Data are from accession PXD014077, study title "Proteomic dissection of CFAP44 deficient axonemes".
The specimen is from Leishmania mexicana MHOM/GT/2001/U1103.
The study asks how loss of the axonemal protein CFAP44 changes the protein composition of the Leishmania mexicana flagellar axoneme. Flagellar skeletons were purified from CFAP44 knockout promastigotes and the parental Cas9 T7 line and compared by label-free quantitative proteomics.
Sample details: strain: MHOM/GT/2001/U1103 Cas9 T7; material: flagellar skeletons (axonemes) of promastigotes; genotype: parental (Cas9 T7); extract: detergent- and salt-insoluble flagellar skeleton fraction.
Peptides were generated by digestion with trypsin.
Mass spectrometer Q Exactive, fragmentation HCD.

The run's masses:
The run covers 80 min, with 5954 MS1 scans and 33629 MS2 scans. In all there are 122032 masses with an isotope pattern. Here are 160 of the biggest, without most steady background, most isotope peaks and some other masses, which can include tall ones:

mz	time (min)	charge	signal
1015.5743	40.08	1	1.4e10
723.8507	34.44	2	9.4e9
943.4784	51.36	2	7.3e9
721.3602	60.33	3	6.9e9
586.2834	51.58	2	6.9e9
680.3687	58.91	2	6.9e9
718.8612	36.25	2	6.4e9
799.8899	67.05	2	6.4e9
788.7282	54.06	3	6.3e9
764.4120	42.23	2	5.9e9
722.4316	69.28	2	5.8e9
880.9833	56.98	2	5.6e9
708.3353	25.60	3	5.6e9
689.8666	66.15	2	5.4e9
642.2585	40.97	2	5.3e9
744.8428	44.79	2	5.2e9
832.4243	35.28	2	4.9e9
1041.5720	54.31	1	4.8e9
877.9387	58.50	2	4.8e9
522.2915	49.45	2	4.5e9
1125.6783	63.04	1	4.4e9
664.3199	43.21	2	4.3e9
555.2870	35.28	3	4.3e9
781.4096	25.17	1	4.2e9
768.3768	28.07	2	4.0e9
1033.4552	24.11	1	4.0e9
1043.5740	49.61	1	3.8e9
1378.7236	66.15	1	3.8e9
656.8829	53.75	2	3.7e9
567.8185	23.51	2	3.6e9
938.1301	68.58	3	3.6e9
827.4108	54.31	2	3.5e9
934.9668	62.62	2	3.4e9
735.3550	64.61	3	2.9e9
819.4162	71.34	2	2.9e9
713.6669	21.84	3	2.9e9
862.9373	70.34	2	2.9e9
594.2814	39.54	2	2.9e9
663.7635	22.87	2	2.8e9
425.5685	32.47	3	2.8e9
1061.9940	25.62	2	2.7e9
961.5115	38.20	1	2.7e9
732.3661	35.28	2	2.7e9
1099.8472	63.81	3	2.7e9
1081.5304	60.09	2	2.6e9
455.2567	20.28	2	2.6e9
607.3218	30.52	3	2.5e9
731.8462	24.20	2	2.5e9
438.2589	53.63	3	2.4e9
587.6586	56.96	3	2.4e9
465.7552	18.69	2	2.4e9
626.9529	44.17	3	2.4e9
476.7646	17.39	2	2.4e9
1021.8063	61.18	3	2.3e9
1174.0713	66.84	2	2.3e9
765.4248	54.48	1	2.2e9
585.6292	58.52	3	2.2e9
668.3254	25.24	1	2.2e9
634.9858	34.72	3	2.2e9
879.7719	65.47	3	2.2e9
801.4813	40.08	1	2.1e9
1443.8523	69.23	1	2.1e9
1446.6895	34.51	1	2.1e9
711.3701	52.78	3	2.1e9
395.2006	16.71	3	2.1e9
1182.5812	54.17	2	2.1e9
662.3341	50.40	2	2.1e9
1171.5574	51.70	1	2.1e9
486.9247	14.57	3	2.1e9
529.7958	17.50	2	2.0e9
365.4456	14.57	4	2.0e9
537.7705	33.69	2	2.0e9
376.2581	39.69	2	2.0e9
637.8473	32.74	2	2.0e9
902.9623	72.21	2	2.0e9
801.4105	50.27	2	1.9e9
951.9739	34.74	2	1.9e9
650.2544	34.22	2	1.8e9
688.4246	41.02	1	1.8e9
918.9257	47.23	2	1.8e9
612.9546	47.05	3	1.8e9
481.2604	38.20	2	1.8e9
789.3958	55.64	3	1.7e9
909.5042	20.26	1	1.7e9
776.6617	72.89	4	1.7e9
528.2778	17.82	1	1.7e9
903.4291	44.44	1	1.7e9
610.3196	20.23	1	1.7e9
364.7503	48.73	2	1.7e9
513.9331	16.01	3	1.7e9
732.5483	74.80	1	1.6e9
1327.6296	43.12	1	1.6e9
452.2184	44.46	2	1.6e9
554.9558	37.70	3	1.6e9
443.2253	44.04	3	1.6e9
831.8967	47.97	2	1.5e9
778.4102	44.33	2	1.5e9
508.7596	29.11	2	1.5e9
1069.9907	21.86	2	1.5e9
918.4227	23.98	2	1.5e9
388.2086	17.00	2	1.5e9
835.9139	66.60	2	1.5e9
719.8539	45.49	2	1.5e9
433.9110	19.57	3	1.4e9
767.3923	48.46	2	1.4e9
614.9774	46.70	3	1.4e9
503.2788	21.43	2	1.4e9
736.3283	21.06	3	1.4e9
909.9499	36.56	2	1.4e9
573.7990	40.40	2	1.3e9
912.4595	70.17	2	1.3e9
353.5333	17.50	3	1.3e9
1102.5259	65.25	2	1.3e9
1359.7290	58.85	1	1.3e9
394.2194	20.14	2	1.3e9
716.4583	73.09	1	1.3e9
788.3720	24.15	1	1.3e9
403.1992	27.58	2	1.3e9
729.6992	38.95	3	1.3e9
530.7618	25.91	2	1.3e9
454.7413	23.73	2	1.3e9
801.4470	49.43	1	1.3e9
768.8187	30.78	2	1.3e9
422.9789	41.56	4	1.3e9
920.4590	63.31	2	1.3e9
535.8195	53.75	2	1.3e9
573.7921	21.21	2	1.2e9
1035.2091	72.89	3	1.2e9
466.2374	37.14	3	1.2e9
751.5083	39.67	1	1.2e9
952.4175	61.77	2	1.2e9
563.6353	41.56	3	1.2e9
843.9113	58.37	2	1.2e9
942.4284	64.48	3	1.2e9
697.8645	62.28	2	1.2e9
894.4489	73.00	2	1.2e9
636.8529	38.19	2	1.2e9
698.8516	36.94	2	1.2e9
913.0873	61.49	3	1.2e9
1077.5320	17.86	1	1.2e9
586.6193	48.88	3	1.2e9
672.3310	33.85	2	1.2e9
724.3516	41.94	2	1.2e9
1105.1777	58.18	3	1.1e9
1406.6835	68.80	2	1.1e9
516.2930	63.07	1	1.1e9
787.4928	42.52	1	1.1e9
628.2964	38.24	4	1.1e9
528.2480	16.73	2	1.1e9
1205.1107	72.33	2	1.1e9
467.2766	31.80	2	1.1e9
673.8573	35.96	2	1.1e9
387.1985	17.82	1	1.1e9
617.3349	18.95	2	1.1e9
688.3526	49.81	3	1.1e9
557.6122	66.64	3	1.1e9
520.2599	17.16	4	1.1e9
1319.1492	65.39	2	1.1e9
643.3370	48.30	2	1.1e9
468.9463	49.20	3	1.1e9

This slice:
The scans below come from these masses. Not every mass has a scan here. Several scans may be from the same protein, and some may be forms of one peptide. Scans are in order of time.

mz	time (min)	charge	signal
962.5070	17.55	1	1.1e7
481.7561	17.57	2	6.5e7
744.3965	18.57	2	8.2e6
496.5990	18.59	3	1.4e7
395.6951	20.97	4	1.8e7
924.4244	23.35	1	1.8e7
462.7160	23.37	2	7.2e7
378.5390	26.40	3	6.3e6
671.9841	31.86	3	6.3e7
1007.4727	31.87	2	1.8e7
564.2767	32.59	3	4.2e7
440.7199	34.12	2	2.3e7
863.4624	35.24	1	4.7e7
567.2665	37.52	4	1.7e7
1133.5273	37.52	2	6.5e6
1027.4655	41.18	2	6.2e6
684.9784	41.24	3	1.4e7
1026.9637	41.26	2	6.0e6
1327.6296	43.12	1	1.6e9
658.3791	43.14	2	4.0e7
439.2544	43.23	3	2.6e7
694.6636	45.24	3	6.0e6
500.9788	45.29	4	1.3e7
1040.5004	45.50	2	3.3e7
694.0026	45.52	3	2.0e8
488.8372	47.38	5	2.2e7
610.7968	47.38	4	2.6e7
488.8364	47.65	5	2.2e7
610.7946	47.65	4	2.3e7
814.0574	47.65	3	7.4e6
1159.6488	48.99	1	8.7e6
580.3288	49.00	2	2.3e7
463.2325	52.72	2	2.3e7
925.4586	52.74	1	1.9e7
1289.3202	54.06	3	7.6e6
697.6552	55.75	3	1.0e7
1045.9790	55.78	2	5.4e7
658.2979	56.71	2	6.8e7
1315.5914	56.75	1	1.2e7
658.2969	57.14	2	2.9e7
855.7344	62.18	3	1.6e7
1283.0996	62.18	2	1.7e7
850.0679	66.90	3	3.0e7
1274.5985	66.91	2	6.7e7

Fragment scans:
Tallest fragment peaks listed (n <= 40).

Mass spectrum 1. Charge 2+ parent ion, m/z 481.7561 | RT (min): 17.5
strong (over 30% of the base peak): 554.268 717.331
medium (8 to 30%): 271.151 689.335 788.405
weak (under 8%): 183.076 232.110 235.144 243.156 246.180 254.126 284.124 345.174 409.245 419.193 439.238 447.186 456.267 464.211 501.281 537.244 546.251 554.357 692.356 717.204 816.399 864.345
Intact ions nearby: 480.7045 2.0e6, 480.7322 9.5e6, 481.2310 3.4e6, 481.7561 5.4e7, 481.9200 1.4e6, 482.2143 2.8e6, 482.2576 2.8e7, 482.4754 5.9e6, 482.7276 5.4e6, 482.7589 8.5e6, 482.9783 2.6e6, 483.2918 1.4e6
Peptide call: GGRPADYVK [secure]
From: Phosphatidylinositol 4-phosphate 5-kinase (LMXM_05_1080, E9AKL5)
Fragment assignments:
- 243.156: a3
- 246.180: y2
- 254.126: b3-NH3
- 271.151: b3
- 284.124: internal-PAD
- 409.245: y3
- 439.238: b5
- 447.186: internal-PADY
- 537.244: b6-NH3
- 546.251: internal-PADYV
- 554.268: b6
- 689.335: a7
- 692.356: y6
- 717.331: b7
- 788.405: a8
- 816.399: b8

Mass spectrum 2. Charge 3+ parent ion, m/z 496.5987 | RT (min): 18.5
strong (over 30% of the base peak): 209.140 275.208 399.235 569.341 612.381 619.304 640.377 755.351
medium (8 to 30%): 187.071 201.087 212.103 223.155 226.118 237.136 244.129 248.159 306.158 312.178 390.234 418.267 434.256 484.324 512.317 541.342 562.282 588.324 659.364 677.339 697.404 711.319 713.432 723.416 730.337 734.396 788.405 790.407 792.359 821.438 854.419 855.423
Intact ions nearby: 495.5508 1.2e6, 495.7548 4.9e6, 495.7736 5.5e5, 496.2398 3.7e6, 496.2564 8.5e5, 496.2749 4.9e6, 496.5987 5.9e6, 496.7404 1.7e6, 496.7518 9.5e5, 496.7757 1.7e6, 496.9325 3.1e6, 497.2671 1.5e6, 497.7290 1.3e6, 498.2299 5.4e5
Peptide call: RIELGATQGGDDKK [secure]
From: rRNA 2'-O-methyltransferase fibrillarin (LMXM_36_3070, E9AT85)
Fragment assignments:
- 244.129: y4-H2O^2
- 275.208: y2
- 312.178: b6-NH3^2
- 390.234: y3
- 399.235: b3
- 484.324: a4
- 512.317: b4
- 541.342: a5
- 562.282: y5
- 569.341: b5
- 612.381: a6
- 619.304: y6
- 640.377: b6
- 723.416: b7-H2O
- 730.337: y7-NH3

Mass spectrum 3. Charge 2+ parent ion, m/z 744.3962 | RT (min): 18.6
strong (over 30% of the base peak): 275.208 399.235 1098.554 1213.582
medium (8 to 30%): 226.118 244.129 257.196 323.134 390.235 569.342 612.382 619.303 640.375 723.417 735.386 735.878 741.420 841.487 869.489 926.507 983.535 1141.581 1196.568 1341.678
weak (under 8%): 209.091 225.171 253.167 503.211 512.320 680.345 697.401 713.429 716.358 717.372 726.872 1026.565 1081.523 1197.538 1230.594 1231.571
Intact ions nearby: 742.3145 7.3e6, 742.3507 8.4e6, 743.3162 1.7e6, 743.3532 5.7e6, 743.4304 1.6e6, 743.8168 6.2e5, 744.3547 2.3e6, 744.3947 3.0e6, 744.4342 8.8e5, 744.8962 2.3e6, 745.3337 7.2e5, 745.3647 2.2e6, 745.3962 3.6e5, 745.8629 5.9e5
Same neutral mass as scan 2, in a different charge state and at about the same time. Shared peaks include that scan's b3, b4, b5, b6, y2, y3 and y6.
Peptide call: RIELGATQGGDDKK [secure]
From: rRNA 2'-O-methyltransferase fibrillarin (LMXM_36_3070, E9AT85)
Fragment assignments:
- 244.129: internal-DK
- 253.167: b2-NH3
- 257.196: y2-H2O
- 275.208: y2
- 390.235: y3
- 399.235: b3
- 512.320: b4
- 569.342: b5
- 612.382: a6
- 619.303: y6
- 640.375: b6
- 713.429: a7
- 723.417: b7-H2O
- 735.386: prec-H2O^2
- 735.878: prec-NH3^2
- 741.420: b7
- 841.487: a8
- 869.489: b8
- 926.507: b9
- 983.535: b10
- 1081.523: b11-NH3
- 1098.554: b11
- 1213.582: b12
- 1341.678: b13

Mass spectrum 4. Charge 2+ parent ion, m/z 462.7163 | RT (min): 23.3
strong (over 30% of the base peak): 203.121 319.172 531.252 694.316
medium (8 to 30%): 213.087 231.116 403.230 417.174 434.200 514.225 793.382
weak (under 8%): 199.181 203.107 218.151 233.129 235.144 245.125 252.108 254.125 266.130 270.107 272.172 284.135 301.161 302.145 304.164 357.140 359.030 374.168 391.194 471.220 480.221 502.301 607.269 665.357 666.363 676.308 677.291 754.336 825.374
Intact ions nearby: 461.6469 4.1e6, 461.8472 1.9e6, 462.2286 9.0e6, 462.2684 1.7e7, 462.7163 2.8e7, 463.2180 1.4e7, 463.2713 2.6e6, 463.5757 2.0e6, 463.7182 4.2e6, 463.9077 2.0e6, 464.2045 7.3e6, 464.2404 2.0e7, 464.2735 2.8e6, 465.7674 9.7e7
Peptide call: MVYPDGSR [secure]
From: Phosphatidylinositol 4-phosphate 5-kinase (LMXM_05_1080, E9AKL5)
Fragment assignments:
- 203.121: a2
- 213.087: internal-PD
- 231.116: b2
- 245.125: y2-NH3
- 266.130: y5^2
- 270.107: internal-PDG
- 301.161: y3-H2O
- 302.145: y3-NH3
- 319.172: y3
- 357.140: internal-PDGS
- 417.174: y4-NH3
- 434.200: y4
- 514.225: y5-NH3
- 531.252: y5
- 676.308: y6-H2O
- 677.291: y6-NH3
- 694.316: y6
- 793.382: y7

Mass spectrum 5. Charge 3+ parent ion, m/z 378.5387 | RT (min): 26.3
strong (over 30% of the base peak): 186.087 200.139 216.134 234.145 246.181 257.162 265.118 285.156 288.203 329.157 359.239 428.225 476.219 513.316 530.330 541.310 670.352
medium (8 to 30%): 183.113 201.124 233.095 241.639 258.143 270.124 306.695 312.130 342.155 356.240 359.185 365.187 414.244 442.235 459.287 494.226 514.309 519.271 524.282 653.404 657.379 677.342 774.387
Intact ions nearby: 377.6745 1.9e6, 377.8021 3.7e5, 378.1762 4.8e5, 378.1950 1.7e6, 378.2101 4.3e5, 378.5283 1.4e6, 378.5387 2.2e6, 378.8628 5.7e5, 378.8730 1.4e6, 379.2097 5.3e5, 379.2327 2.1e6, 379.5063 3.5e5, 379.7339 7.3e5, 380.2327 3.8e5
Peptide call: VGRDLVEMSK [secure]
From: rRNA 2'-O-methyltransferase fibrillarin (LMXM_36_3070, E9AT85)
Fragment assignments:
- 216.134: y2-H2O
- 234.145: y2
- 329.157: internal-GRD
- 365.187: y3
- 428.225: b4
- 476.219: y4-H2O
- 494.226: y4
- 513.316: a5
- 524.282: b5-NH3
- 541.310: b5

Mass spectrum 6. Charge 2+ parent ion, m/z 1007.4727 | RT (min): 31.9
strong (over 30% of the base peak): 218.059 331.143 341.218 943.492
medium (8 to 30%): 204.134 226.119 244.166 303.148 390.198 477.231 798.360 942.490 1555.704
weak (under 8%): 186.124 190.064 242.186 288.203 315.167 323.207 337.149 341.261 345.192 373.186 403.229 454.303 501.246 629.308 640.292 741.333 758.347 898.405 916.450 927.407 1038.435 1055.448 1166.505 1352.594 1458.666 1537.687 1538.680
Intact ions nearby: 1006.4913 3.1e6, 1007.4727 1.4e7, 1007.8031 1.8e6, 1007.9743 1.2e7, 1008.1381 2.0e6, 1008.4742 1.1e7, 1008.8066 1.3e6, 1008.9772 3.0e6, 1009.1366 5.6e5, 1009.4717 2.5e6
Peptide call: C(+57.02)GLKPGAFQQEGTYSGEGK [secure]
From: Phosphatidylinositol 4-phosphate 5-kinase (LMXM_05_1080, E9AKL5)
Fragment assignments:
- 186.124: y2-H2O
- 190.064: a2
- 204.134: y2
- 218.059: b2
- 226.119: internal-PGA
- 242.186: internal-LK
- 303.148: a3
- 315.167: y3-H2O
- 331.143: b3
- 373.186: internal-PGAF
- 390.198: y4
- 477.231: y5
- 501.246: internal-PGAFQ
- 629.308: internal-PGAFQQ
- 640.292: y6
- 741.333: y7
- 798.360: y8
- 927.407: y9
- 1038.435: y10-NH3
- 1055.448: y10
- 1166.505: y11-NH3
- 1458.666: y14
- 1537.687: b14
- 1538.680: y15-NH3
- 1555.704: y15

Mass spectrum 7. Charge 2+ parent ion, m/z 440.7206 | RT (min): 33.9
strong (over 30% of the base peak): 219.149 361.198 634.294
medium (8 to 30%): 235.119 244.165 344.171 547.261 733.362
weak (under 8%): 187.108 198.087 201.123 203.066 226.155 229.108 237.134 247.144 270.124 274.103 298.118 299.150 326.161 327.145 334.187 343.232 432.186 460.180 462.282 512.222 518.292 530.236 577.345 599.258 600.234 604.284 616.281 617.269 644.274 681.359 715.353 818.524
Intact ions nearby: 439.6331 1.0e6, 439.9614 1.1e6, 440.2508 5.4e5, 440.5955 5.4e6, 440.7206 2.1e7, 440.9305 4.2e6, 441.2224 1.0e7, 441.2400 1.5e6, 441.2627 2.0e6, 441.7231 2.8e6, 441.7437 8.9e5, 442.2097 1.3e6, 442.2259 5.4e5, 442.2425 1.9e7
Peptide call: FVSGEWR [secure]
From: Phosphatidylinositol 4-phosphate 5-kinase (LMXM_05_1080, E9AKL5)
Fragment assignments:
- 187.108: internal-VS
- 219.149: a2
- 247.144: b2
- 274.103: internal-SGE
- 344.171: y2-NH3
- 361.198: y2
- 460.180: internal-SGEW
- 530.236: y4-NH3
- 547.261: y4
- 616.281: y5-H2O
- 617.269: y5-NH3
- 634.294: y5
- 715.353: y6-H2O
- 733.362: y6

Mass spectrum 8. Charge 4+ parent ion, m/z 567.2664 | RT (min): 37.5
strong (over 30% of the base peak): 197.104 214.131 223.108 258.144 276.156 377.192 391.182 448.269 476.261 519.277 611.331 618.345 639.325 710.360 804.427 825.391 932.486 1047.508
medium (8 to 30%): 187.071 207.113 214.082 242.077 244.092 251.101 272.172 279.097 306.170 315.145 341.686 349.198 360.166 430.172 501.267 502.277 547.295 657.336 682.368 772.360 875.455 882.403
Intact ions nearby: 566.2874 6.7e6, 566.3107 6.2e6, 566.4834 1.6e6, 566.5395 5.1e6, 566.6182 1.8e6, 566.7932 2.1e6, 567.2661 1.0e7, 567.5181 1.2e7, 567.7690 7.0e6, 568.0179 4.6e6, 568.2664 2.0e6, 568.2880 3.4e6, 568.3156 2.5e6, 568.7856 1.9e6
Peptide call: GRYVYADGSSYDGAWVKDEK [secure]
From: Phosphatidylinositol 4-phosphate 5-kinase (LMXM_05_1080, E9AKL5)
Fragment assignments:
- 187.071: internal-AD
- 197.104: b2-NH3
- 214.131: b2
- 223.108: internal-SY-CO
- 244.092: internal-ADG
- 251.101: internal-SY
- 258.144: y2-H2O
- 276.156: y2
- 279.097: internal-YD
- 315.145: internal-GAW
- 349.198: a3
- 360.166: b3-NH3
- 377.192: b3
- 391.182: y3
- 430.172: internal-DGAW
- 448.269: a4
- 476.261: b4
- 501.267: y4-H2O
- 519.277: y4
- 611.331: a5
- 618.345: y5
- 639.325: b5
- 682.368: a6
- 710.360: b6
- 804.427: y6
- 825.391: b7
- 875.455: y7
- 882.403: b8
- 932.486: y8
- 1047.508: y9

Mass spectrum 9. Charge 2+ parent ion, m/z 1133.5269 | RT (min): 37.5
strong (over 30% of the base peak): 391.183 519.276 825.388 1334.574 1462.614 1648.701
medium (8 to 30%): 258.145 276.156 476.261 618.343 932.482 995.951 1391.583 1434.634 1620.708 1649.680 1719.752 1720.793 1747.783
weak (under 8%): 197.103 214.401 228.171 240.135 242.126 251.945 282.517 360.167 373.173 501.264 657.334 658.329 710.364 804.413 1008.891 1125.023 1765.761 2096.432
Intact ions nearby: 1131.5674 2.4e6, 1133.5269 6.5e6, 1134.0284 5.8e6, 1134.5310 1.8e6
Same neutral mass as scan 8, at another charge and at about the same time. Shared peaks include scan 8's b6, b7, y2, y3, y4, y5, y6 and y8.
Peptide call: GRYVYADGSSYDGAWVKDEK [secure]
From: Phosphatidylinositol 4-phosphate 5-kinase (LMXM_05_1080, E9AKL5)
Fragment assignments:
- 197.103: b2-NH3
- 228.171: internal-VK
- 258.145: y2-H2O
- 276.156: y2
- 360.167: b3-NH3
- 373.173: y3-H2O
- 391.183: y3
- 476.261: b4
- 501.264: y4-H2O
- 519.276: y4
- 618.343: y5
- 710.364: b6
- 804.413: y6
- 825.388: b7
- 932.482: y8
- 995.951: b18^2
- 1125.023: prec-NH3^2
- 1334.574: b12
- 1391.583: b13
- 1434.634: a14
- 1462.614: b14
- 1620.708: a15
- 1648.701: b15
- 1747.783: b16

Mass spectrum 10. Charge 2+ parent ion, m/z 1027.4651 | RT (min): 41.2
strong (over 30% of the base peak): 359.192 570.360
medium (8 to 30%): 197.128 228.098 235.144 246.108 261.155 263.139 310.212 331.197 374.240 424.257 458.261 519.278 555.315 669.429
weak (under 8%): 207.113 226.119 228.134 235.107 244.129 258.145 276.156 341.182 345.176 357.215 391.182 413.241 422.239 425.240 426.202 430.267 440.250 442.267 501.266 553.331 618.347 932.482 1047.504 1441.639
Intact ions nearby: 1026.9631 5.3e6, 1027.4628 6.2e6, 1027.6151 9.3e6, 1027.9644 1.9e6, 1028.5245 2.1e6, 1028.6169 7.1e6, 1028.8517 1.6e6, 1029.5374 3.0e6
Peptide call: YVYADGSSYDGAWVKDEK via the M+1 peak [secure]
From: Phosphatidylinositol 4-phosphate 5-kinase (LMXM_05_1080, E9AKL5)
Fragment assignments:
- 235.144: a2
- 258.145: y2-H2O
- 263.139: b2
- 276.156: y2
- 391.182: y3
- 426.202: b3
- 501.266: y4-H2O
- 519.278: y4
- 618.347: y5
- 932.482: y8
- 1047.504: y9

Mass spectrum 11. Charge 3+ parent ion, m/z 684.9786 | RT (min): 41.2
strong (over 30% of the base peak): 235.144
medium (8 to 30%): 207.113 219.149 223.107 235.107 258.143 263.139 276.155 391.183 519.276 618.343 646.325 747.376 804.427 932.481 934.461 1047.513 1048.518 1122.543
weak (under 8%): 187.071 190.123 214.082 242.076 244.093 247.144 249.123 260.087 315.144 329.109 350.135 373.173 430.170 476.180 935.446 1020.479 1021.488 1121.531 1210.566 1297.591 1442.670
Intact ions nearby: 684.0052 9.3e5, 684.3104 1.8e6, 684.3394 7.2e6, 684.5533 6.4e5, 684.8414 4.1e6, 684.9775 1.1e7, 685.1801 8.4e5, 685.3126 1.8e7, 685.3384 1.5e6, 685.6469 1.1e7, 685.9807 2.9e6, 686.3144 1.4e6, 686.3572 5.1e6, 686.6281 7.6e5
Compared with scan 8, the neutral mass is about 213.12 Da lighter. Shared peaks include that scan's y2, y3, y4, y5, y6, y8 and y9. Shifted by that mass: that scan's b4 to 263.139 (b2 here).
Peptide call: YVYADGSSYDGAWVKDEK [secure]
From: Phosphatidylinositol 4-phosphate 5-kinase (LMXM_05_1080, E9AKL5)
Fragment assignments:
- 187.071: internal-AD
- 207.113: internal-YA-CO
- 235.107: internal-YA
- 235.144: a2
- 242.076: internal-DGS-H2O
- 244.093: internal-ADG
- 258.143: y2-H2O
- 260.087: internal-DGS
- 263.139: b2
- 276.155: y2
- 315.144: internal-GAW
- 350.135: internal-YAD
- 373.173: y3-H2O
- 391.183: y3
- 430.170: internal-DGAW
- 519.276: y4
- 618.343: y5
- 804.427: y6
- 932.481: y8
- 1047.513: y9
- 1048.518: y9+i
- 1210.566: y10
- 1297.591: y11
Another precursor seems to contribute: VFTSWTGGGAAASR (2+), giving b2 247.144, y8 646.325, y9 747.376, y11 1020.479, y12 1121.531

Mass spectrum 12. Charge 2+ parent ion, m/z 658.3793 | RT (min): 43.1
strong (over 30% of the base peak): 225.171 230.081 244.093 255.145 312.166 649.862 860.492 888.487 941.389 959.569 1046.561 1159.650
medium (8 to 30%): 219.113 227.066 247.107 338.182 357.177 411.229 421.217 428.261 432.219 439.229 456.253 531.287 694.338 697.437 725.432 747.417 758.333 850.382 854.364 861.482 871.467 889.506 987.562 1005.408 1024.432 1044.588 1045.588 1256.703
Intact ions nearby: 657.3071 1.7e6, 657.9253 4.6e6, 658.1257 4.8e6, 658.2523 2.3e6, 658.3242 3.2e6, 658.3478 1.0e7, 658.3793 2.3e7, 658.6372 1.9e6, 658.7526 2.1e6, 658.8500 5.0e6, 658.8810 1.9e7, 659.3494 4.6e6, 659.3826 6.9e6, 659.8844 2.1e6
Peptide call: RIGELGVYVGPR [secure]
From: Phosphatidylinositol 4-phosphate 5-kinase (LMXM_05_1080, E9AKL5)
Fragment assignments:
- 255.145: y2-NH3
- 312.166: y3-NH3
- 357.177: internal-GELG
- 411.229: y4-NH3
- 428.261: y4
- 439.229: b4-NH3
- 456.253: b4
- 649.862: prec-NH3^2
- 697.437: a7
- 725.432: b7
- 747.417: y7
- 860.492: y8
- 871.467: b8-NH3
- 888.487: b8
- 959.569: a9
- 987.562: b9
- 1044.588: b10
- 1045.588: b10+i
- 1046.561: y10
- 1159.650: y11

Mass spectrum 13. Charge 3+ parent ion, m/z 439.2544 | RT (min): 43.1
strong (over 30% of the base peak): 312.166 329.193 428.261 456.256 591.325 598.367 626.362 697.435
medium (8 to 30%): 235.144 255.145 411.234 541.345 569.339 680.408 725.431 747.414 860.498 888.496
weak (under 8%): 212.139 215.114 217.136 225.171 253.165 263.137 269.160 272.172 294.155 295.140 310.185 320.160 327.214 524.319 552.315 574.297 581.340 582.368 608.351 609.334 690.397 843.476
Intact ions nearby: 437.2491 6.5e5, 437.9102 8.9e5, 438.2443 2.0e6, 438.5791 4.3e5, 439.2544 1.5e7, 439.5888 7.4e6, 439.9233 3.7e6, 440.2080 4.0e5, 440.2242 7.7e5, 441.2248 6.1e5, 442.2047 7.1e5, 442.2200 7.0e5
Same neutral mass as scan 12, in a different charge state and at about the same time. The peaks in common include that scan's b4, b7, b8, y4, y7 and y8.
Peptide call: RIGELGVYVGPR [secure]
From: Phosphatidylinositol 4-phosphate 5-kinase (LMXM_05_1080, E9AKL5)
Fragment assignments:
- 235.144: internal-VY-CO
- 253.165: b2-NH3
- 255.145: y2-NH3
- 263.137: internal-VY
- 272.172: y2
- 310.185: b3-NH3
- 312.166: y3-NH3
- 320.160: internal-GVY
- 327.214: b3
- 329.193: y3
- 411.234: y4-NH3
- 428.261: y4
- 456.256: b4
- 541.345: a5
- 552.315: b5-NH3
- 569.339: b5
- 574.297: y5-NH3
- 591.325: y5
- 598.367: a6
- 608.351: b6-H2O
- 609.334: b6-NH3
- 626.362: b6
- 690.397: y6
- 697.435: a7
- 725.431: b7
- 747.414: y7
- 843.476: y8-NH3
- 860.498: y8
- 888.496: b8

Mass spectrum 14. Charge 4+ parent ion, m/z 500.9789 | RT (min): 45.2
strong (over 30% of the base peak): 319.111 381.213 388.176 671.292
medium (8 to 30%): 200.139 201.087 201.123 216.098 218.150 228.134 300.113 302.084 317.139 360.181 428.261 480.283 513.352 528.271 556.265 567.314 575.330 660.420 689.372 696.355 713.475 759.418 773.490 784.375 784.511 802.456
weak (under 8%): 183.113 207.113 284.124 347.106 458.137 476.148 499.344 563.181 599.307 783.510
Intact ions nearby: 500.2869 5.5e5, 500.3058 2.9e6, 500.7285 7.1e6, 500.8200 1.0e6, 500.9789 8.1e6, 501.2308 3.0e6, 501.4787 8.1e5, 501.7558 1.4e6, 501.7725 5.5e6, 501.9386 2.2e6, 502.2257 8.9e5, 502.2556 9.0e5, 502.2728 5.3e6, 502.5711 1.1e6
Peptide call: none found

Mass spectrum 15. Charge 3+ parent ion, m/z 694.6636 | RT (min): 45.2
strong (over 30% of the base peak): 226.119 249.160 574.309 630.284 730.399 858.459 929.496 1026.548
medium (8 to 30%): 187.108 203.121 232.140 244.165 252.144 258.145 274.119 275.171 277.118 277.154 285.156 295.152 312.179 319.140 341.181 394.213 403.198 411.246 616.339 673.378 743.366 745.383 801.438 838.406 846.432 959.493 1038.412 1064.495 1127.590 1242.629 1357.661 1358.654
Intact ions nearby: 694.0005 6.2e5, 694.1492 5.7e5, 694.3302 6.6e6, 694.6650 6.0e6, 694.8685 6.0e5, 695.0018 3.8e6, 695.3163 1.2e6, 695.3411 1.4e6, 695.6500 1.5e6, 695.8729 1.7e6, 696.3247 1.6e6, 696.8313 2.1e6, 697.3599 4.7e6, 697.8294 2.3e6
Peptide call: YIGN(+0.98)FENDTPAGAGVYVHR via the M+1 peak [uncertain]; alternatively YIGNFEN(+0.98)DTPAGAGVYVHR via the M+1 peak [outside chance]
From: Phosphatidylinositol 4-phosphate 5-kinase (LMXM_05_1080, E9AKL5)
Fragment assignments (top candidate):
- 226.119: internal-PAG
- 249.160: a2
- 277.118: internal-FE
- 277.154: b2
- 285.156: internal-GAGV
- 295.152: y2-NH3
- 312.179: y2
- 411.246: y3
- 574.309: y4
- 673.378: y5
- 730.399: y6
- 801.438: y7
- 858.459: y8
- 929.496: y9
- 1026.548: y10
- 1038.412: b9-NH3
- 1127.590: y11
- 1242.629: y12

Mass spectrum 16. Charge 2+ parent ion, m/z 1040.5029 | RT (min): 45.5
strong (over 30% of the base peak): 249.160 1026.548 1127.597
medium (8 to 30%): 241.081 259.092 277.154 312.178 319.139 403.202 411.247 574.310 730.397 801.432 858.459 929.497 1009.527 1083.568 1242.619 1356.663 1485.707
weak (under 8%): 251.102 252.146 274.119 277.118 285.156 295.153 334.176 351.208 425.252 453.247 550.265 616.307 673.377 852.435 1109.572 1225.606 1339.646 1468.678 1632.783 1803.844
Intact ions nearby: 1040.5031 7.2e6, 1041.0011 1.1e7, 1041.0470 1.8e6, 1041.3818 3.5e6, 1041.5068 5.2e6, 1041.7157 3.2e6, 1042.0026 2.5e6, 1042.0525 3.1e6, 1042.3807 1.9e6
Peptide call: YIGNFENDTPAGAGVYVHR [secure]
From: Phosphatidylinositol 4-phosphate 5-kinase (LMXM_05_1080, E9AKL5)
Fragment assignments:
- 249.160: a2
- 277.118: internal-FE
- 277.154: b2
- 285.156: internal-IGN
- 295.153: y2-NH3
- 312.178: y2
- 319.139: internal-GNF
- 334.176: b3
- 411.247: y3
- 453.247: internal-PAGAGV
- 574.310: y4
- 673.377: y5
- 730.397: y6
- 801.432: y7
- 858.459: y8
- 929.497: y9
- 1009.527: y10-NH3
- 1026.548: y10
- 1127.597: y11
- 1225.606: y12-NH3
- 1242.619: y12
- 1339.646: y13-NH3
- 1356.663: y13
- 1468.678: y14-NH3
- 1485.707: y14
- 1632.783: y15
- 1803.844: y17

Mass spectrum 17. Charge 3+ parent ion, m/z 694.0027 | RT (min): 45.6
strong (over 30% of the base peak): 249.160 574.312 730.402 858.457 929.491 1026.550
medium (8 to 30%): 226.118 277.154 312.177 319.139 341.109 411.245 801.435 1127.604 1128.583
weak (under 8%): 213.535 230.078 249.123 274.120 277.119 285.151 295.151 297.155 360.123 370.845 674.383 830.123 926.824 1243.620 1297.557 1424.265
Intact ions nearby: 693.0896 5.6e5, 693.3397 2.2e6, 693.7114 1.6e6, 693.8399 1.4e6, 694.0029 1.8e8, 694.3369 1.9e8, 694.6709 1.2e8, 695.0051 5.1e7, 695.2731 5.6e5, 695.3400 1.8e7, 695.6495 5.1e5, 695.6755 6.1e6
The same neutral mass as scan 16, at another charge and at about the same time. The peaks in common include that scan's y3, y4, y6, y7, y8, y9, y10 and y11.
Peptide call: YIGNFENDTPAGAGVYVHR [secure]
From: Phosphatidylinositol 4-phosphate 5-kinase (LMXM_05_1080, E9AKL5)
Fragment assignments:
- 226.118: internal-PAG
- 230.078: internal-ND
- 249.123: internal-FE-CO
- 249.160: a2
- 277.119: internal-FE
- 277.154: b2
- 295.151: y2-NH3
- 297.155: internal-PAGA
- 312.177: y2
- 319.139: internal-GNF
- 411.245: y3
- 574.312: y4
- 730.402: y6
- 801.435: y7
- 858.457: y8
- 929.491: y9
- 1026.550: y10
- 1127.604: y11

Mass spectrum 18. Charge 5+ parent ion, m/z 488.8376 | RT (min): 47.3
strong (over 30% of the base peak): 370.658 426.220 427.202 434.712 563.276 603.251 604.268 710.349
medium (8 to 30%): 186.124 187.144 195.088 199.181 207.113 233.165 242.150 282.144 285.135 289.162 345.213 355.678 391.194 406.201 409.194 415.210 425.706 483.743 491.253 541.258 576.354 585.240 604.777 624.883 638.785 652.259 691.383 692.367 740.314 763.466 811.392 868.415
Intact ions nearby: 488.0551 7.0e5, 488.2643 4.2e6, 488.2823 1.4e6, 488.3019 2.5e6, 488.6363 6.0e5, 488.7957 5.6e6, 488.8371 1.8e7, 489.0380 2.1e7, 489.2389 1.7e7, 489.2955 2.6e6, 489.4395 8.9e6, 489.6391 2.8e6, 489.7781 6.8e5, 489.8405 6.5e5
Peptide call: HGSGTYHLLDGSSFIGTFHHNR [secure]
From: Phosphatidylinositol 4-phosphate 5-kinase (LMXM_05_1080, E9AKL5)
Fragment assignments:
- 195.088: b2
- 282.144: y4^2
- 285.135: b8^3
- 289.162: y2
- 355.678: y5^2
- 370.658: b7^2
- 406.201: y6^2
- 409.194: b12^3
- 425.706: y7-H2O^2
- 426.220: y3
- 427.202: b8^2
- 434.712: y7^2
- 483.743: b9^2
- 491.253: y8^2
- 541.258: b10^2
- 563.276: y4
- 585.240: b6-H2O
- 603.251: b6
- 710.349: y5
- 740.314: b7
- 811.392: y6
- 868.415: y7

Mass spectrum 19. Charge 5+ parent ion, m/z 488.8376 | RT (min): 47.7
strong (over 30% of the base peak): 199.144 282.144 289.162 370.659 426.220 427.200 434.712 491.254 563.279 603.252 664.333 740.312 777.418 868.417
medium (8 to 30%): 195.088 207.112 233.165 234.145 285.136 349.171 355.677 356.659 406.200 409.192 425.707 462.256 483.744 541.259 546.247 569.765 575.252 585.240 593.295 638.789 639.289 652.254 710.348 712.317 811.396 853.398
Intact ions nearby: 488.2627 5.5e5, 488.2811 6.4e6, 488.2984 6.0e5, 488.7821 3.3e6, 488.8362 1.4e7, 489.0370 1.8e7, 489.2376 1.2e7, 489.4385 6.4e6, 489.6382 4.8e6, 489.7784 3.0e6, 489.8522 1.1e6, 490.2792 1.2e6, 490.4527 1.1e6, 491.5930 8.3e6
The same precursor as scan 18 and at about the same time. The peaks in common include scan 18's y4^2, y5, y5^2, y6, y6^2, y7, y7^2 and y8^2.
Peptide call: HGSGTYHLLDGSSFIGTFHHNR [secure]
From: Phosphatidylinositol 4-phosphate 5-kinase (LMXM_05_1080, E9AKL5)
Fragment assignments:
- 195.088: b2
- 282.144: y4^2
- 285.136: b8^3
- 289.162: y2
- 355.677: y5^2
- 370.659: b7^2
- 406.200: y6^2
- 409.192: b12^3
- 425.707: y7-H2O^2
- 426.220: y3
- 427.200: b8^2
- 434.712: y7^2
- 483.744: b9^2
- 491.254: y8^2
- 541.259: b10^2
- 546.247: y4-NH3
- 563.279: y4
- 569.765: b11^2
- 585.240: b6-H2O
- 603.252: b6
- 710.348: y5
- 712.317: a7
- 740.312: b7
- 811.396: y6
- 853.398: b8
- 868.417: y7

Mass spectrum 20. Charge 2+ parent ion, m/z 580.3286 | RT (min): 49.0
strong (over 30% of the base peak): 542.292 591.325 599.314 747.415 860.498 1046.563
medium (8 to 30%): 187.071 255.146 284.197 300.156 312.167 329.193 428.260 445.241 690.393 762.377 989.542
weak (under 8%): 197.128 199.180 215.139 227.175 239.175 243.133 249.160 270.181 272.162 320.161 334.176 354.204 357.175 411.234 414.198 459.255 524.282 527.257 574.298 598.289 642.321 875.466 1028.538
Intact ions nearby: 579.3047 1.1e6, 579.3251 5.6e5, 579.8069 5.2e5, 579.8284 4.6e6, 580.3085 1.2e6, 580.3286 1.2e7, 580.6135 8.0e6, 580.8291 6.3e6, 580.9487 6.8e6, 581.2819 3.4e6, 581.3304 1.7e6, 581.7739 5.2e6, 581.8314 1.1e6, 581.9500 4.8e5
Compared with scan 13, the neutral mass is about 156.10 Da lighter. Recurring here: scan 13's y3, y4, y5, y6, y7 and y8. Shifted by that mass: that scan's b4 to 300.156 (b3 here).
Peptide call: IGELGVYVGPR [secure]
From: Phosphatidylinositol 4-phosphate 5-kinase (LMXM_05_1080, E9AKL5)
Fragment assignments:
- 187.071: internal-GE
- 215.139: internal-EL-CO
- 243.133: internal-EL
- 255.146: y2-NH3
- 270.181: internal-LGV
- 272.162: a3
- 300.156: b3
- 312.167: y3-NH3
- 320.161: internal-GVY
- 329.193: y3
- 357.175: internal-GELG
- 411.234: y4-NH3
- 428.260: y4
- 574.298: y5-NH3
- 591.325: y5
- 690.393: y6
- 747.415: y7
- 860.498: y8
- 989.542: y9
- 1046.563: y10

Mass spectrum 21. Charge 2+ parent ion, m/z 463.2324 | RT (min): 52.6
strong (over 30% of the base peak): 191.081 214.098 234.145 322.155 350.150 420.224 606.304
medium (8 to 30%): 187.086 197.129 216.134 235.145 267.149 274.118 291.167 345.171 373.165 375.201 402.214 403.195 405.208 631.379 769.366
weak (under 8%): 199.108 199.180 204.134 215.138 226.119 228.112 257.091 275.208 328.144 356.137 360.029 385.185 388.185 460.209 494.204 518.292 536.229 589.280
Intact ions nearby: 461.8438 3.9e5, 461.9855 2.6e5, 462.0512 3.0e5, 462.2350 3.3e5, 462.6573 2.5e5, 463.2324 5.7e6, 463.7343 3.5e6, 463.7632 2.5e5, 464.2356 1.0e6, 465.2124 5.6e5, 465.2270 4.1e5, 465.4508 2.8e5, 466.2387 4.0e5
Peptide call: GVYWWSK [secure]
From: Phosphatidylinositol 4-phosphate 5-kinase (LMXM_05_1080, E9AKL5)
Fragment assignments:
- 216.134: y2-H2O
- 234.145: y2
- 385.185: y5^2
- 402.214: y3-H2O
- 403.195: y3-NH3
- 420.224: y3
- 536.229: internal-YWW
- 589.280: y4-NH3
- 606.304: y4
- 769.366: y5

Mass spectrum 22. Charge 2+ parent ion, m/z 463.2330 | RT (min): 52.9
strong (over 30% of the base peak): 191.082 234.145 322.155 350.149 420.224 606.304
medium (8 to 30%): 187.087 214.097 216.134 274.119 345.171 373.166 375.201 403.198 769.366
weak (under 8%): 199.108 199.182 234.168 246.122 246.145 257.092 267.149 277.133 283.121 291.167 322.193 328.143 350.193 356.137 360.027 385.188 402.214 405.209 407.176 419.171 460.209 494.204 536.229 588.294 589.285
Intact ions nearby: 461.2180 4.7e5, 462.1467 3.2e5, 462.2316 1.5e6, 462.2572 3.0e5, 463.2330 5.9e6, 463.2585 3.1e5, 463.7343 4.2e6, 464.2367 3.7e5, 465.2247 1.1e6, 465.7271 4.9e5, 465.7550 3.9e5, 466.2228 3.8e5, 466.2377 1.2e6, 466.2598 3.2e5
Same precursor as scan 21 and at about the same time. Shared peaks include scan 21's y2, y3, y4, y5 and y5^2.
Peptide call: GVYWWSK [secure]
From: Phosphatidylinositol 4-phosphate 5-kinase (LMXM_05_1080, E9AKL5)
Fragment assignments:
- 216.134: y2-H2O
- 234.145: y2
- 246.122: internal-WS-CO
- 274.119: internal-WS
- 322.155: internal-YW-CO
- 345.171: internal-WW-CO
- 350.149: internal-YW
- 373.166: internal-WW
- 385.188: y5^2
- 402.214: y3-H2O
- 403.198: y3-NH3
- 420.224: y3
- 536.229: internal-YWW
- 588.294: y4-H2O
- 606.304: y4
- 769.366: y5

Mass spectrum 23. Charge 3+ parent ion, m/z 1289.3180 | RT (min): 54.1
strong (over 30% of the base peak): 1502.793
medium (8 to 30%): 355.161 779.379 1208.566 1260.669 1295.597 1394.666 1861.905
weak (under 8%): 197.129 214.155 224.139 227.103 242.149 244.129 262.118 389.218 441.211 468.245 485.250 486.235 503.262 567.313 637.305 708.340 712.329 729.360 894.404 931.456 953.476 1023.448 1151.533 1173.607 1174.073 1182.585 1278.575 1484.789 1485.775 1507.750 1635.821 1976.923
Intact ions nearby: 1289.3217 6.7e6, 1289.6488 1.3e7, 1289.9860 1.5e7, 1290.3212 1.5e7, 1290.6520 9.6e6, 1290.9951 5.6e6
Peptide call: no confident match

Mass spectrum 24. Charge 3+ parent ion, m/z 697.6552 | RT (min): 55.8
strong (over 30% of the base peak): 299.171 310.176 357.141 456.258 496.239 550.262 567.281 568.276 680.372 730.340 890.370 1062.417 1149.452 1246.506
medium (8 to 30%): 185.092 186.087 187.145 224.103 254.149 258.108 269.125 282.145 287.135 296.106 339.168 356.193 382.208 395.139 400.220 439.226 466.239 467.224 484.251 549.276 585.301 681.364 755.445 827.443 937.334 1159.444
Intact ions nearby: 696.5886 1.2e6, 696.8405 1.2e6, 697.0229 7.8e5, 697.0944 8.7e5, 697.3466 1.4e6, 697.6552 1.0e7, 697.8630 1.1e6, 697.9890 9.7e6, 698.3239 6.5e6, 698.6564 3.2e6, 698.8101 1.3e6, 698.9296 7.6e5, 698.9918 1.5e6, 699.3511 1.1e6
Peptide call: QGLGQTLFPSGDC(+57.02)YAGEYK [secure]
From: Phosphatidylinositol 4-phosphate 5-kinase (LMXM_05_1080, E9AKL5)
Fragment assignments:
- 185.092: internal-PS
- 186.087: b2
- 258.108: internal-AGE
- 269.125: internal-GQT-H2O
- 282.145: b3-NH3
- 287.135: internal-GQT
- 299.171: b3
- 310.176: y2
- 339.168: b4-NH3
- 356.193: b4
- 357.141: internal-PSGD
- 395.139: internal-C(+57.02)YA
- 400.220: internal-LGQT
- 456.258: a5
- 466.239: b5-H2O
- 467.224: b5-NH3
- 484.251: b5
- 496.239: y4
- 567.281: y5
- 568.276: b6-NH3
- 585.301: b6
- 680.372: b7-H2O
- 730.340: y6
- 827.443: b8-H2O
- 890.370: y7
- 1062.417: y9
- 1149.452: y10
- 1246.506: y11

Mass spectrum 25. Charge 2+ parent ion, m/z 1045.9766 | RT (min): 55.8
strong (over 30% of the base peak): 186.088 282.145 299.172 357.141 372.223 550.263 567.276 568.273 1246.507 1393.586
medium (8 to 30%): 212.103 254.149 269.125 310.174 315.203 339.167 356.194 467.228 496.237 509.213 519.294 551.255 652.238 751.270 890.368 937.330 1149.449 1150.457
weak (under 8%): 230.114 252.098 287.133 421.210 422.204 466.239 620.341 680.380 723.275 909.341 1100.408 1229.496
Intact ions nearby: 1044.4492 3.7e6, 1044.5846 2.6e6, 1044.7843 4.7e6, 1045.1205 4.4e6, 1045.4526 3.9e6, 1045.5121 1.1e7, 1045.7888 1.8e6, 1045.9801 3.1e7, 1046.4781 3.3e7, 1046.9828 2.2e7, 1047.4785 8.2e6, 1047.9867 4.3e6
Same neutral mass as scan 24, at another charge and at about the same time. The peaks in common include that scan's b3, b4, y2, y4, y5, y7, y10 and y11.
Peptide call: QGLGQTLFPSGDC(+57.02)YAGEYK [secure]
From: Phosphatidylinositol 4-phosphate 5-kinase (LMXM_05_1080, E9AKL5)
Fragment assignments:
- 186.088: b2
- 212.103: internal-QT-H2O
- 230.114: internal-QT
- 269.125: internal-GQT-H2O
- 282.145: b3-NH3
- 287.133: internal-GQT
- 299.172: b3
- 310.174: y2
- 339.167: b4-NH3
- 356.194: b4
- 357.141: internal-PSGD
- 421.210: y3-H2O
- 466.239: b5-H2O
- 467.228: b5-NH3
- 496.237: y4
- 567.276: y5
- 568.273: b6-NH3
- 680.380: b7-H2O
- 890.368: y7
- 1149.449: y10
- 1150.457: y10+i
- 1229.496: y11-NH3
- 1246.507: y11
- 1393.586: y12

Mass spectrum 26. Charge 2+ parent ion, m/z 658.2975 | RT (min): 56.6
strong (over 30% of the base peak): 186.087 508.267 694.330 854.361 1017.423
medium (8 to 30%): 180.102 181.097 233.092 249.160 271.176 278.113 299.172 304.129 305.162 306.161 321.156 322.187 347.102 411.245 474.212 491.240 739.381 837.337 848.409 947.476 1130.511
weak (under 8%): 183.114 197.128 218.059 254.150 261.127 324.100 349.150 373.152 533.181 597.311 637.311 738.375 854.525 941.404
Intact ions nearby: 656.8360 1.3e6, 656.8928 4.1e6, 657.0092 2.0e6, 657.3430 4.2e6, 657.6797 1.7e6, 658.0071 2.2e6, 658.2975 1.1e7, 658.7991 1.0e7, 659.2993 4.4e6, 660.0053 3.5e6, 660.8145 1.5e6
Peptide call: GGALYC(+57.02)GEWFR [secure]
From: Phosphatidylinositol 4-phosphate 5-kinase (LMXM_05_1080, E9AKL5)
Fragment assignments:
- 186.087: b3
- 218.059: internal-C(+57.02)G
- 271.176: a4
- 299.172: b4
- 305.162: y2-NH3
- 322.187: y2
- 324.100: internal-YC(+57.02)
- 347.102: internal-C(+57.02)GE
- 373.152: internal-GEW
- 491.240: y3-NH3
- 508.267: y3
- 533.181: internal-C(+57.02)GEW
- 637.311: y4
- 694.330: y5
- 837.337: y6-NH3
- 854.361: y6
- 1017.423: y7
- 1130.511: y8

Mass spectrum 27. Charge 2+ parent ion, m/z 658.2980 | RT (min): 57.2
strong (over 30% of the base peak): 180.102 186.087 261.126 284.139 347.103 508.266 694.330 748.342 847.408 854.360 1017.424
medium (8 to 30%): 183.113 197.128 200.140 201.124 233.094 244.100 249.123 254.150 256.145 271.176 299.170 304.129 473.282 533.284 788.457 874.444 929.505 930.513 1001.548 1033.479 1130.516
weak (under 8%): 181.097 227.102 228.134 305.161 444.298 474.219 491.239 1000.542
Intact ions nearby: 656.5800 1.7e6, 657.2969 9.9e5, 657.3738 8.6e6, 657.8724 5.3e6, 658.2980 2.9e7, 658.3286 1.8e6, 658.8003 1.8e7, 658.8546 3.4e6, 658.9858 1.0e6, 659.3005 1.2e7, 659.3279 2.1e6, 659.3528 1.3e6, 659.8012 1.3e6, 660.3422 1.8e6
Same precursor as scan 26. Recurring here: scan 26's b3, b4, y3, y5, y6, y7 and y8.
Peptide call: GGALYC(+57.02)GEWFR [secure]
From: Phosphatidylinositol 4-phosphate 5-kinase (LMXM_05_1080, E9AKL5)
Fragment assignments:
- 186.087: b3
- 271.176: a4
- 299.170: b4
- 305.161: y2-NH3
- 347.103: internal-C(+57.02)GE
- 491.239: y3-NH3
- 508.266: y3
- 694.330: y5
- 854.360: y6
- 1017.424: y7
- 1130.516: y8

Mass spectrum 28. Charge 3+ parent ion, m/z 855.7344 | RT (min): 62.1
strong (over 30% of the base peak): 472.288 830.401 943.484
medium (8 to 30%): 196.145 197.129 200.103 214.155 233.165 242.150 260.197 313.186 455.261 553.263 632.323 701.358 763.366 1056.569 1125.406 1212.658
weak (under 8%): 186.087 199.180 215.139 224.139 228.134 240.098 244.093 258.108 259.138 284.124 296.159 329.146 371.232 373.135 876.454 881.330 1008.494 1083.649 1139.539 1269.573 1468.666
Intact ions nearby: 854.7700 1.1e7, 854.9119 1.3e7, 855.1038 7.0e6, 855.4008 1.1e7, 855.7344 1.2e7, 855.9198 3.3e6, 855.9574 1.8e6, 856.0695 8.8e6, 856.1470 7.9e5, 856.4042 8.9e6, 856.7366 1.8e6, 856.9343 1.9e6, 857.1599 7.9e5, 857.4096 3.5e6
Peptide call: FLNDM(+15.99)EDEDVQGVLLENDPVTR via the M+1 peak [probable]
From: Phosphatidylinositol 4-phosphate 5-kinase (LMXM_05_1080, E9AKL5)
Fragment assignments:
- 186.087: internal-QG
- 197.129: internal-PV
- 228.134: y4-NH3^2
- 233.165: a2
- 244.093: internal-EN
- 259.138: y2-NH3
- 455.261: y4-NH3
- 472.288: y4
- 701.358: y6
- 830.401: y7
- 881.330: b7
- 943.484: y8
- 1056.569: y9
- 1125.406: b9
- 1212.658: y11

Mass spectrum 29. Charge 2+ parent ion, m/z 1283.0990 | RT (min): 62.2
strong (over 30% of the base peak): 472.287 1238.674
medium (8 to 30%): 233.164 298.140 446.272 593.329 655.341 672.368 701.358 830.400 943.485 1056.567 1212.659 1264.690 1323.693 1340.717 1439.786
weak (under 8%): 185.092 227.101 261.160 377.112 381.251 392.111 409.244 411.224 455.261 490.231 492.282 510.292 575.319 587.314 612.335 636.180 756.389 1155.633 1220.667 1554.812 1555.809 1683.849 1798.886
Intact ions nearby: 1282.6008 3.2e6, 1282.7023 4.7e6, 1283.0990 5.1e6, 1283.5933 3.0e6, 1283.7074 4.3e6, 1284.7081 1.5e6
Peptide call: FLNDM(+15.99)EDEDVQGVLLENDPVTR via the M+1 peak [secure]
From: Phosphatidylinositol 4-phosphate 5-kinase (LMXM_05_1080, E9AKL5)
Fragment assignments:
- 233.164: a2
- 261.160: b2
- 377.112: internal-NDM(+15.99)
- 392.111: internal-DM(+15.99)E
- 455.261: y4-NH3
- 472.287: y4
- 490.231: b4
- 587.314: y5
- 701.358: y6
- 830.400: y7
- 943.485: y8
- 1056.567: y9
- 1155.633: y10
- 1212.659: y11
- 1323.693: y12-NH3
- 1340.717: y12
- 1439.786: y13
- 1554.812: y14
- 1555.809: y14+i
- 1683.849: y15
- 1798.886: y16

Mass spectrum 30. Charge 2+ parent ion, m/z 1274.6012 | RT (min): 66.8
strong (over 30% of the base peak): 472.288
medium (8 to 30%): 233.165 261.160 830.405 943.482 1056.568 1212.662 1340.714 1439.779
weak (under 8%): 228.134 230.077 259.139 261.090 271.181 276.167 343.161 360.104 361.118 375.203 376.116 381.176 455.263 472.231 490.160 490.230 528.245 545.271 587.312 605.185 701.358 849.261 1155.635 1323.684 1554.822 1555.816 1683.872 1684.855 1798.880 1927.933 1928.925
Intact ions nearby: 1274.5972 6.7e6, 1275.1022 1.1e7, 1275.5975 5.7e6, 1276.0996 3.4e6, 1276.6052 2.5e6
Peptide call: FLNDMEDEDVQGVLLENDPVTR [secure]
From: Phosphatidylinositol 4-phosphate 5-kinase (LMXM_05_1080, E9AKL5)
Fragment assignments:
- 228.134: internal-LN
- 230.077: internal-ND
- 233.165: a2
- 259.139: y2-NH3
- 261.090: internal-ME
- 261.160: b2
- 276.167: y2
- 343.161: internal-LND
- 360.104: internal-DED
- 361.118: internal-NDM
- 375.203: b3
- 376.116: internal-DME
- 455.263: y4-NH3
- 472.288: y4
- 490.160: internal-NDME
- 490.230: b4
- 587.312: y5
- 701.358: y6
- 830.405: y7
- 943.482: y8
- 1056.568: y9
- 1155.635: y10
- 1212.662: y11
- 1323.684: y12-NH3
- 1340.714: y12
- 1439.779: y13
- 1554.822: y14
- 1555.816: y14+i
- 1798.880: y16
- 1927.933: y17
- 1928.925: y17+i

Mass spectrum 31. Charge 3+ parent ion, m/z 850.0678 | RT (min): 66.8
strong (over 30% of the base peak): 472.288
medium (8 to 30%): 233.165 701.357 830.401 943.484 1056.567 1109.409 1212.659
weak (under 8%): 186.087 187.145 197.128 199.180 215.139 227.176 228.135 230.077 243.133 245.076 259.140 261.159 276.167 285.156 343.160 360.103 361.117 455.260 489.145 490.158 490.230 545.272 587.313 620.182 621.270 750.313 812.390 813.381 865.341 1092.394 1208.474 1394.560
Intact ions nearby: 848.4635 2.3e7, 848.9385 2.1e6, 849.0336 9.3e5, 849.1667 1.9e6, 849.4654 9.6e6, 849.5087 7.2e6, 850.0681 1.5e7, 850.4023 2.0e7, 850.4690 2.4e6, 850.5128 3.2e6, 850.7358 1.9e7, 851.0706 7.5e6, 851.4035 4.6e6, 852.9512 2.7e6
Same neutral mass as scan 30, at another charge and at about the same time. Recurring here: scan 30's y2, y4, y5, y6, y7, y8, y9 and y11.
Peptide call: FLNDMEDEDVQGVLLENDPVTR [secure]
From: Phosphatidylinositol 4-phosphate 5-kinase (LMXM_05_1080, E9AKL5)
Fragment assignments:
- 186.087: internal-QG
- 197.128: internal-PV
- 199.180: internal-LL-CO
- 215.139: internal-LE-CO
- 227.176: internal-LL
- 228.135: y4-NH3^2
- 230.077: internal-ND
- 233.165: a2
- 243.133: internal-LE
- 245.076: internal-ED
- 259.140: y2-NH3
- 261.159: b2
- 276.167: y2
- 285.156: y5-H2O^2
- 343.160: internal-LND
- 360.103: internal-DED
- 361.117: internal-NDM
- 455.260: y4-NH3
- 472.288: y4
- 489.145: internal-EDED
- 490.158: internal-NDME
- 490.230: b4
- 587.313: y5
- 621.270: b5
- 701.357: y6
- 750.313: b6
- 812.390: y7-H2O
- 813.381: y7-NH3
- 830.401: y7
- 865.341: b7
- 943.484: y8
- 1056.567: y9
- 1109.409: b9
- 1208.474: b10
- 1212.659: y11

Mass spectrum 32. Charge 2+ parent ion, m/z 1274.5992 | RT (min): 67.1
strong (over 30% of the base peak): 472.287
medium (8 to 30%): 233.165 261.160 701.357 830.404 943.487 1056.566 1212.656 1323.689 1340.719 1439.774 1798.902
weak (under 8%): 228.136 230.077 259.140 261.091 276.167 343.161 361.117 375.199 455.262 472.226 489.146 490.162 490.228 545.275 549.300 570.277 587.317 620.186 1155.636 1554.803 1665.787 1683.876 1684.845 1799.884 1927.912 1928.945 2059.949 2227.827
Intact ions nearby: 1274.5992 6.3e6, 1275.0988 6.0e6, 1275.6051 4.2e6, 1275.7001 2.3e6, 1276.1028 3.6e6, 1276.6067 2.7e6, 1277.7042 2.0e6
The same neutral mass as scan 31, at another charge and at about the same time. Shared peaks include scan 31's y2, y4, y5, y6, y7, y8, y9 and y11.
Peptide call: FLNDMEDEDVQGVLLENDPVTR [secure]
From: Phosphatidylinositol 4-phosphate 5-kinase (LMXM_05_1080, E9AKL5)
Fragment assignments:
- 228.136: internal-LN
- 230.077: internal-ND
- 233.165: a2
- 259.140: y2-NH3
- 261.091: internal-ME
- 261.160: b2
- 276.167: y2
- 343.161: internal-LND
- 361.117: internal-NDM
- 375.199: b3
- 455.262: y4-NH3
- 472.226: b4-H2O
- 472.287: y4
- 489.146: internal-EDED
- 490.162: internal-NDME
- 490.228: b4
- 570.277: y5-NH3
- 587.317: y5
- 701.357: y6
- 830.404: y7
- 943.487: y8
- 1056.566: y9
- 1155.636: y10
- 1212.656: y11
- 1323.689: y12-NH3
- 1340.719: y12
- 1439.774: y13
- 1554.803: y14
- 1683.876: y15
- 1798.902: y16
- 1927.912: y17

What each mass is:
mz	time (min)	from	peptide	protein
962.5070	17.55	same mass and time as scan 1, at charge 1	GGRPADYVK	Phosphatidylinositol 4-phosphate 5-kinase (E9AKL5)
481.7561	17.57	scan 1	GGRPADYVK	Phosphatidylinositol 4-phosphate 5-kinase (E9AKL5)
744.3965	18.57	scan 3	RIELGATQGGDDKK	rRNA 2'-O-methyltransferase fibrillarin (E9AT85)
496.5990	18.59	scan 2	RIELGATQGGDDKK	rRNA 2'-O-methyltransferase fibrillarin (E9AT85)
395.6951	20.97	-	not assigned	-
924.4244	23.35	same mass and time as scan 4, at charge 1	MVYPDGSR	Phosphatidylinositol 4-phosphate 5-kinase (E9AKL5)
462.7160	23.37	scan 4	MVYPDGSR	Phosphatidylinositol 4-phosphate 5-kinase (E9AKL5)
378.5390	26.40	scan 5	VGRDLVEMSK	rRNA 2'-O-methyltransferase fibrillarin (E9AT85)
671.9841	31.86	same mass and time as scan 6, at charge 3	C(+57.02)GLKPGAFQQEGTYSGEGK	Phosphatidylinositol 4-phosphate 5-kinase (E9AKL5)
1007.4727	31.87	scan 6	C(+57.02)GLKPGAFQQEGTYSGEGK	Phosphatidylinositol 4-phosphate 5-kinase (E9AKL5)
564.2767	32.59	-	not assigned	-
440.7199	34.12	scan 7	FVSGEWR	Phosphatidylinositol 4-phosphate 5-kinase (E9AKL5)
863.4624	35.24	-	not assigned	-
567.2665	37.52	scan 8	GRYVYADGSSYDGAWVKDEK	Phosphatidylinositol 4-phosphate 5-kinase (E9AKL5)
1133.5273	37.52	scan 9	GRYVYADGSSYDGAWVKDEK	Phosphatidylinositol 4-phosphate 5-kinase (E9AKL5)
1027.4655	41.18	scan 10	YVYADGSSYDGAWVKDEK via the M+1 peak	Phosphatidylinositol 4-phosphate 5-kinase (E9AKL5)
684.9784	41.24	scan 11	YVYADGSSYDGAWVKDEK	Phosphatidylinositol 4-phosphate 5-kinase (E9AKL5)
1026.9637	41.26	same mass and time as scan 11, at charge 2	YVYADGSSYDGAWVKDEK	Phosphatidylinositol 4-phosphate 5-kinase (E9AKL5)
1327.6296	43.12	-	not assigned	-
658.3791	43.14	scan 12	RIGELGVYVGPR	Phosphatidylinositol 4-phosphate 5-kinase (E9AKL5)
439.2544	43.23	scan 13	RIGELGVYVGPR	Phosphatidylinositol 4-phosphate 5-kinase (E9AKL5)
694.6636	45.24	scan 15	YIGN(+0.98)FENDTPAGAGVYVHR via the M+1 peak (uncertain)	Phosphatidylinositol 4-phosphate 5-kinase (E9AKL5)
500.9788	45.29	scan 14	not assigned	-
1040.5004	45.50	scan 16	YIGNFENDTPAGAGVYVHR	Phosphatidylinositol 4-phosphate 5-kinase (E9AKL5)
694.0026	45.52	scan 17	YIGNFENDTPAGAGVYVHR	Phosphatidylinositol 4-phosphate 5-kinase (E9AKL5)
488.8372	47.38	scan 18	HGSGTYHLLDGSSFIGTFHHNR	Phosphatidylinositol 4-phosphate 5-kinase (E9AKL5)
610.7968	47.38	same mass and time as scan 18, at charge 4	HGSGTYHLLDGSSFIGTFHHNR	Phosphatidylinositol 4-phosphate 5-kinase (E9AKL5)
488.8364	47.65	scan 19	HGSGTYHLLDGSSFIGTFHHNR	Phosphatidylinositol 4-phosphate 5-kinase (E9AKL5)
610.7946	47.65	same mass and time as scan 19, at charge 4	HGSGTYHLLDGSSFIGTFHHNR	Phosphatidylinositol 4-phosphate 5-kinase (E9AKL5)
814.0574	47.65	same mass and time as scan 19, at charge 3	HGSGTYHLLDGSSFIGTFHHNR	Phosphatidylinositol 4-phosphate 5-kinase (E9AKL5)
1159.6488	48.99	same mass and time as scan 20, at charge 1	IGELGVYVGPR	Phosphatidylinositol 4-phosphate 5-kinase (E9AKL5)
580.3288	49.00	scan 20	IGELGVYVGPR	Phosphatidylinositol 4-phosphate 5-kinase (E9AKL5)
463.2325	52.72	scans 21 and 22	GVYWWSK	Phosphatidylinositol 4-phosphate 5-kinase (E9AKL5)
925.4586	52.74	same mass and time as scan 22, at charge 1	GVYWWSK	Phosphatidylinositol 4-phosphate 5-kinase (E9AKL5)
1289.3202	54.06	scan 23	not assigned	-
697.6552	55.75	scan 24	QGLGQTLFPSGDC(+57.02)YAGEYK	Phosphatidylinositol 4-phosphate 5-kinase (E9AKL5)
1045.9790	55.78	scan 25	QGLGQTLFPSGDC(+57.02)YAGEYK	Phosphatidylinositol 4-phosphate 5-kinase (E9AKL5)
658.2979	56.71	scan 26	GGALYC(+57.02)GEWFR	Phosphatidylinositol 4-phosphate 5-kinase (E9AKL5)
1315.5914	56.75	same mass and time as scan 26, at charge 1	GGALYC(+57.02)GEWFR	Phosphatidylinositol 4-phosphate 5-kinase (E9AKL5)
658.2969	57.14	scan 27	GGALYC(+57.02)GEWFR	Phosphatidylinositol 4-phosphate 5-kinase (E9AKL5)
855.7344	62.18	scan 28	FLNDM(+15.99)EDEDVQGVLLENDPVTR via the M+1 peak	Phosphatidylinositol 4-phosphate 5-kinase (E9AKL5)
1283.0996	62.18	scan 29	FLNDM(+15.99)EDEDVQGVLLENDPVTR via the M+1 peak	Phosphatidylinositol 4-phosphate 5-kinase (E9AKL5)
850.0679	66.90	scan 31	FLNDMEDEDVQGVLLENDPVTR	Phosphatidylinositol 4-phosphate 5-kinase (E9AKL5)
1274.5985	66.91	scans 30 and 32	FLNDMEDEDVQGVLLENDPVTR	Phosphatidylinositol 4-phosphate 5-kinase (E9AKL5)

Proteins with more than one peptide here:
- Scans 1, 4, 6, 7, 8, 9, 10, 11, 12, 13, 15, 16, 17, 18, 19, 20, 21, 22, 24, 25, 26, 27, 28, 29, 30, 31 and 32: 14 peptides of Phosphatidylinositol 4-phosphate 5-kinase (LMXM_05_1080, E9AKL5). These scans cover residues 49-57, 71-92, 216-227, 234-252, 260-277, 286-293, 307-355 and 363-400 of its 726 residues.
- Scans 2, 3 and 5: 2 peptides of rRNA 2'-O-methyltransferase fibrillarin (LMXM_36_3070, E9AT85). These scans cover residues 32-45 and 109-118 of its 234 residues.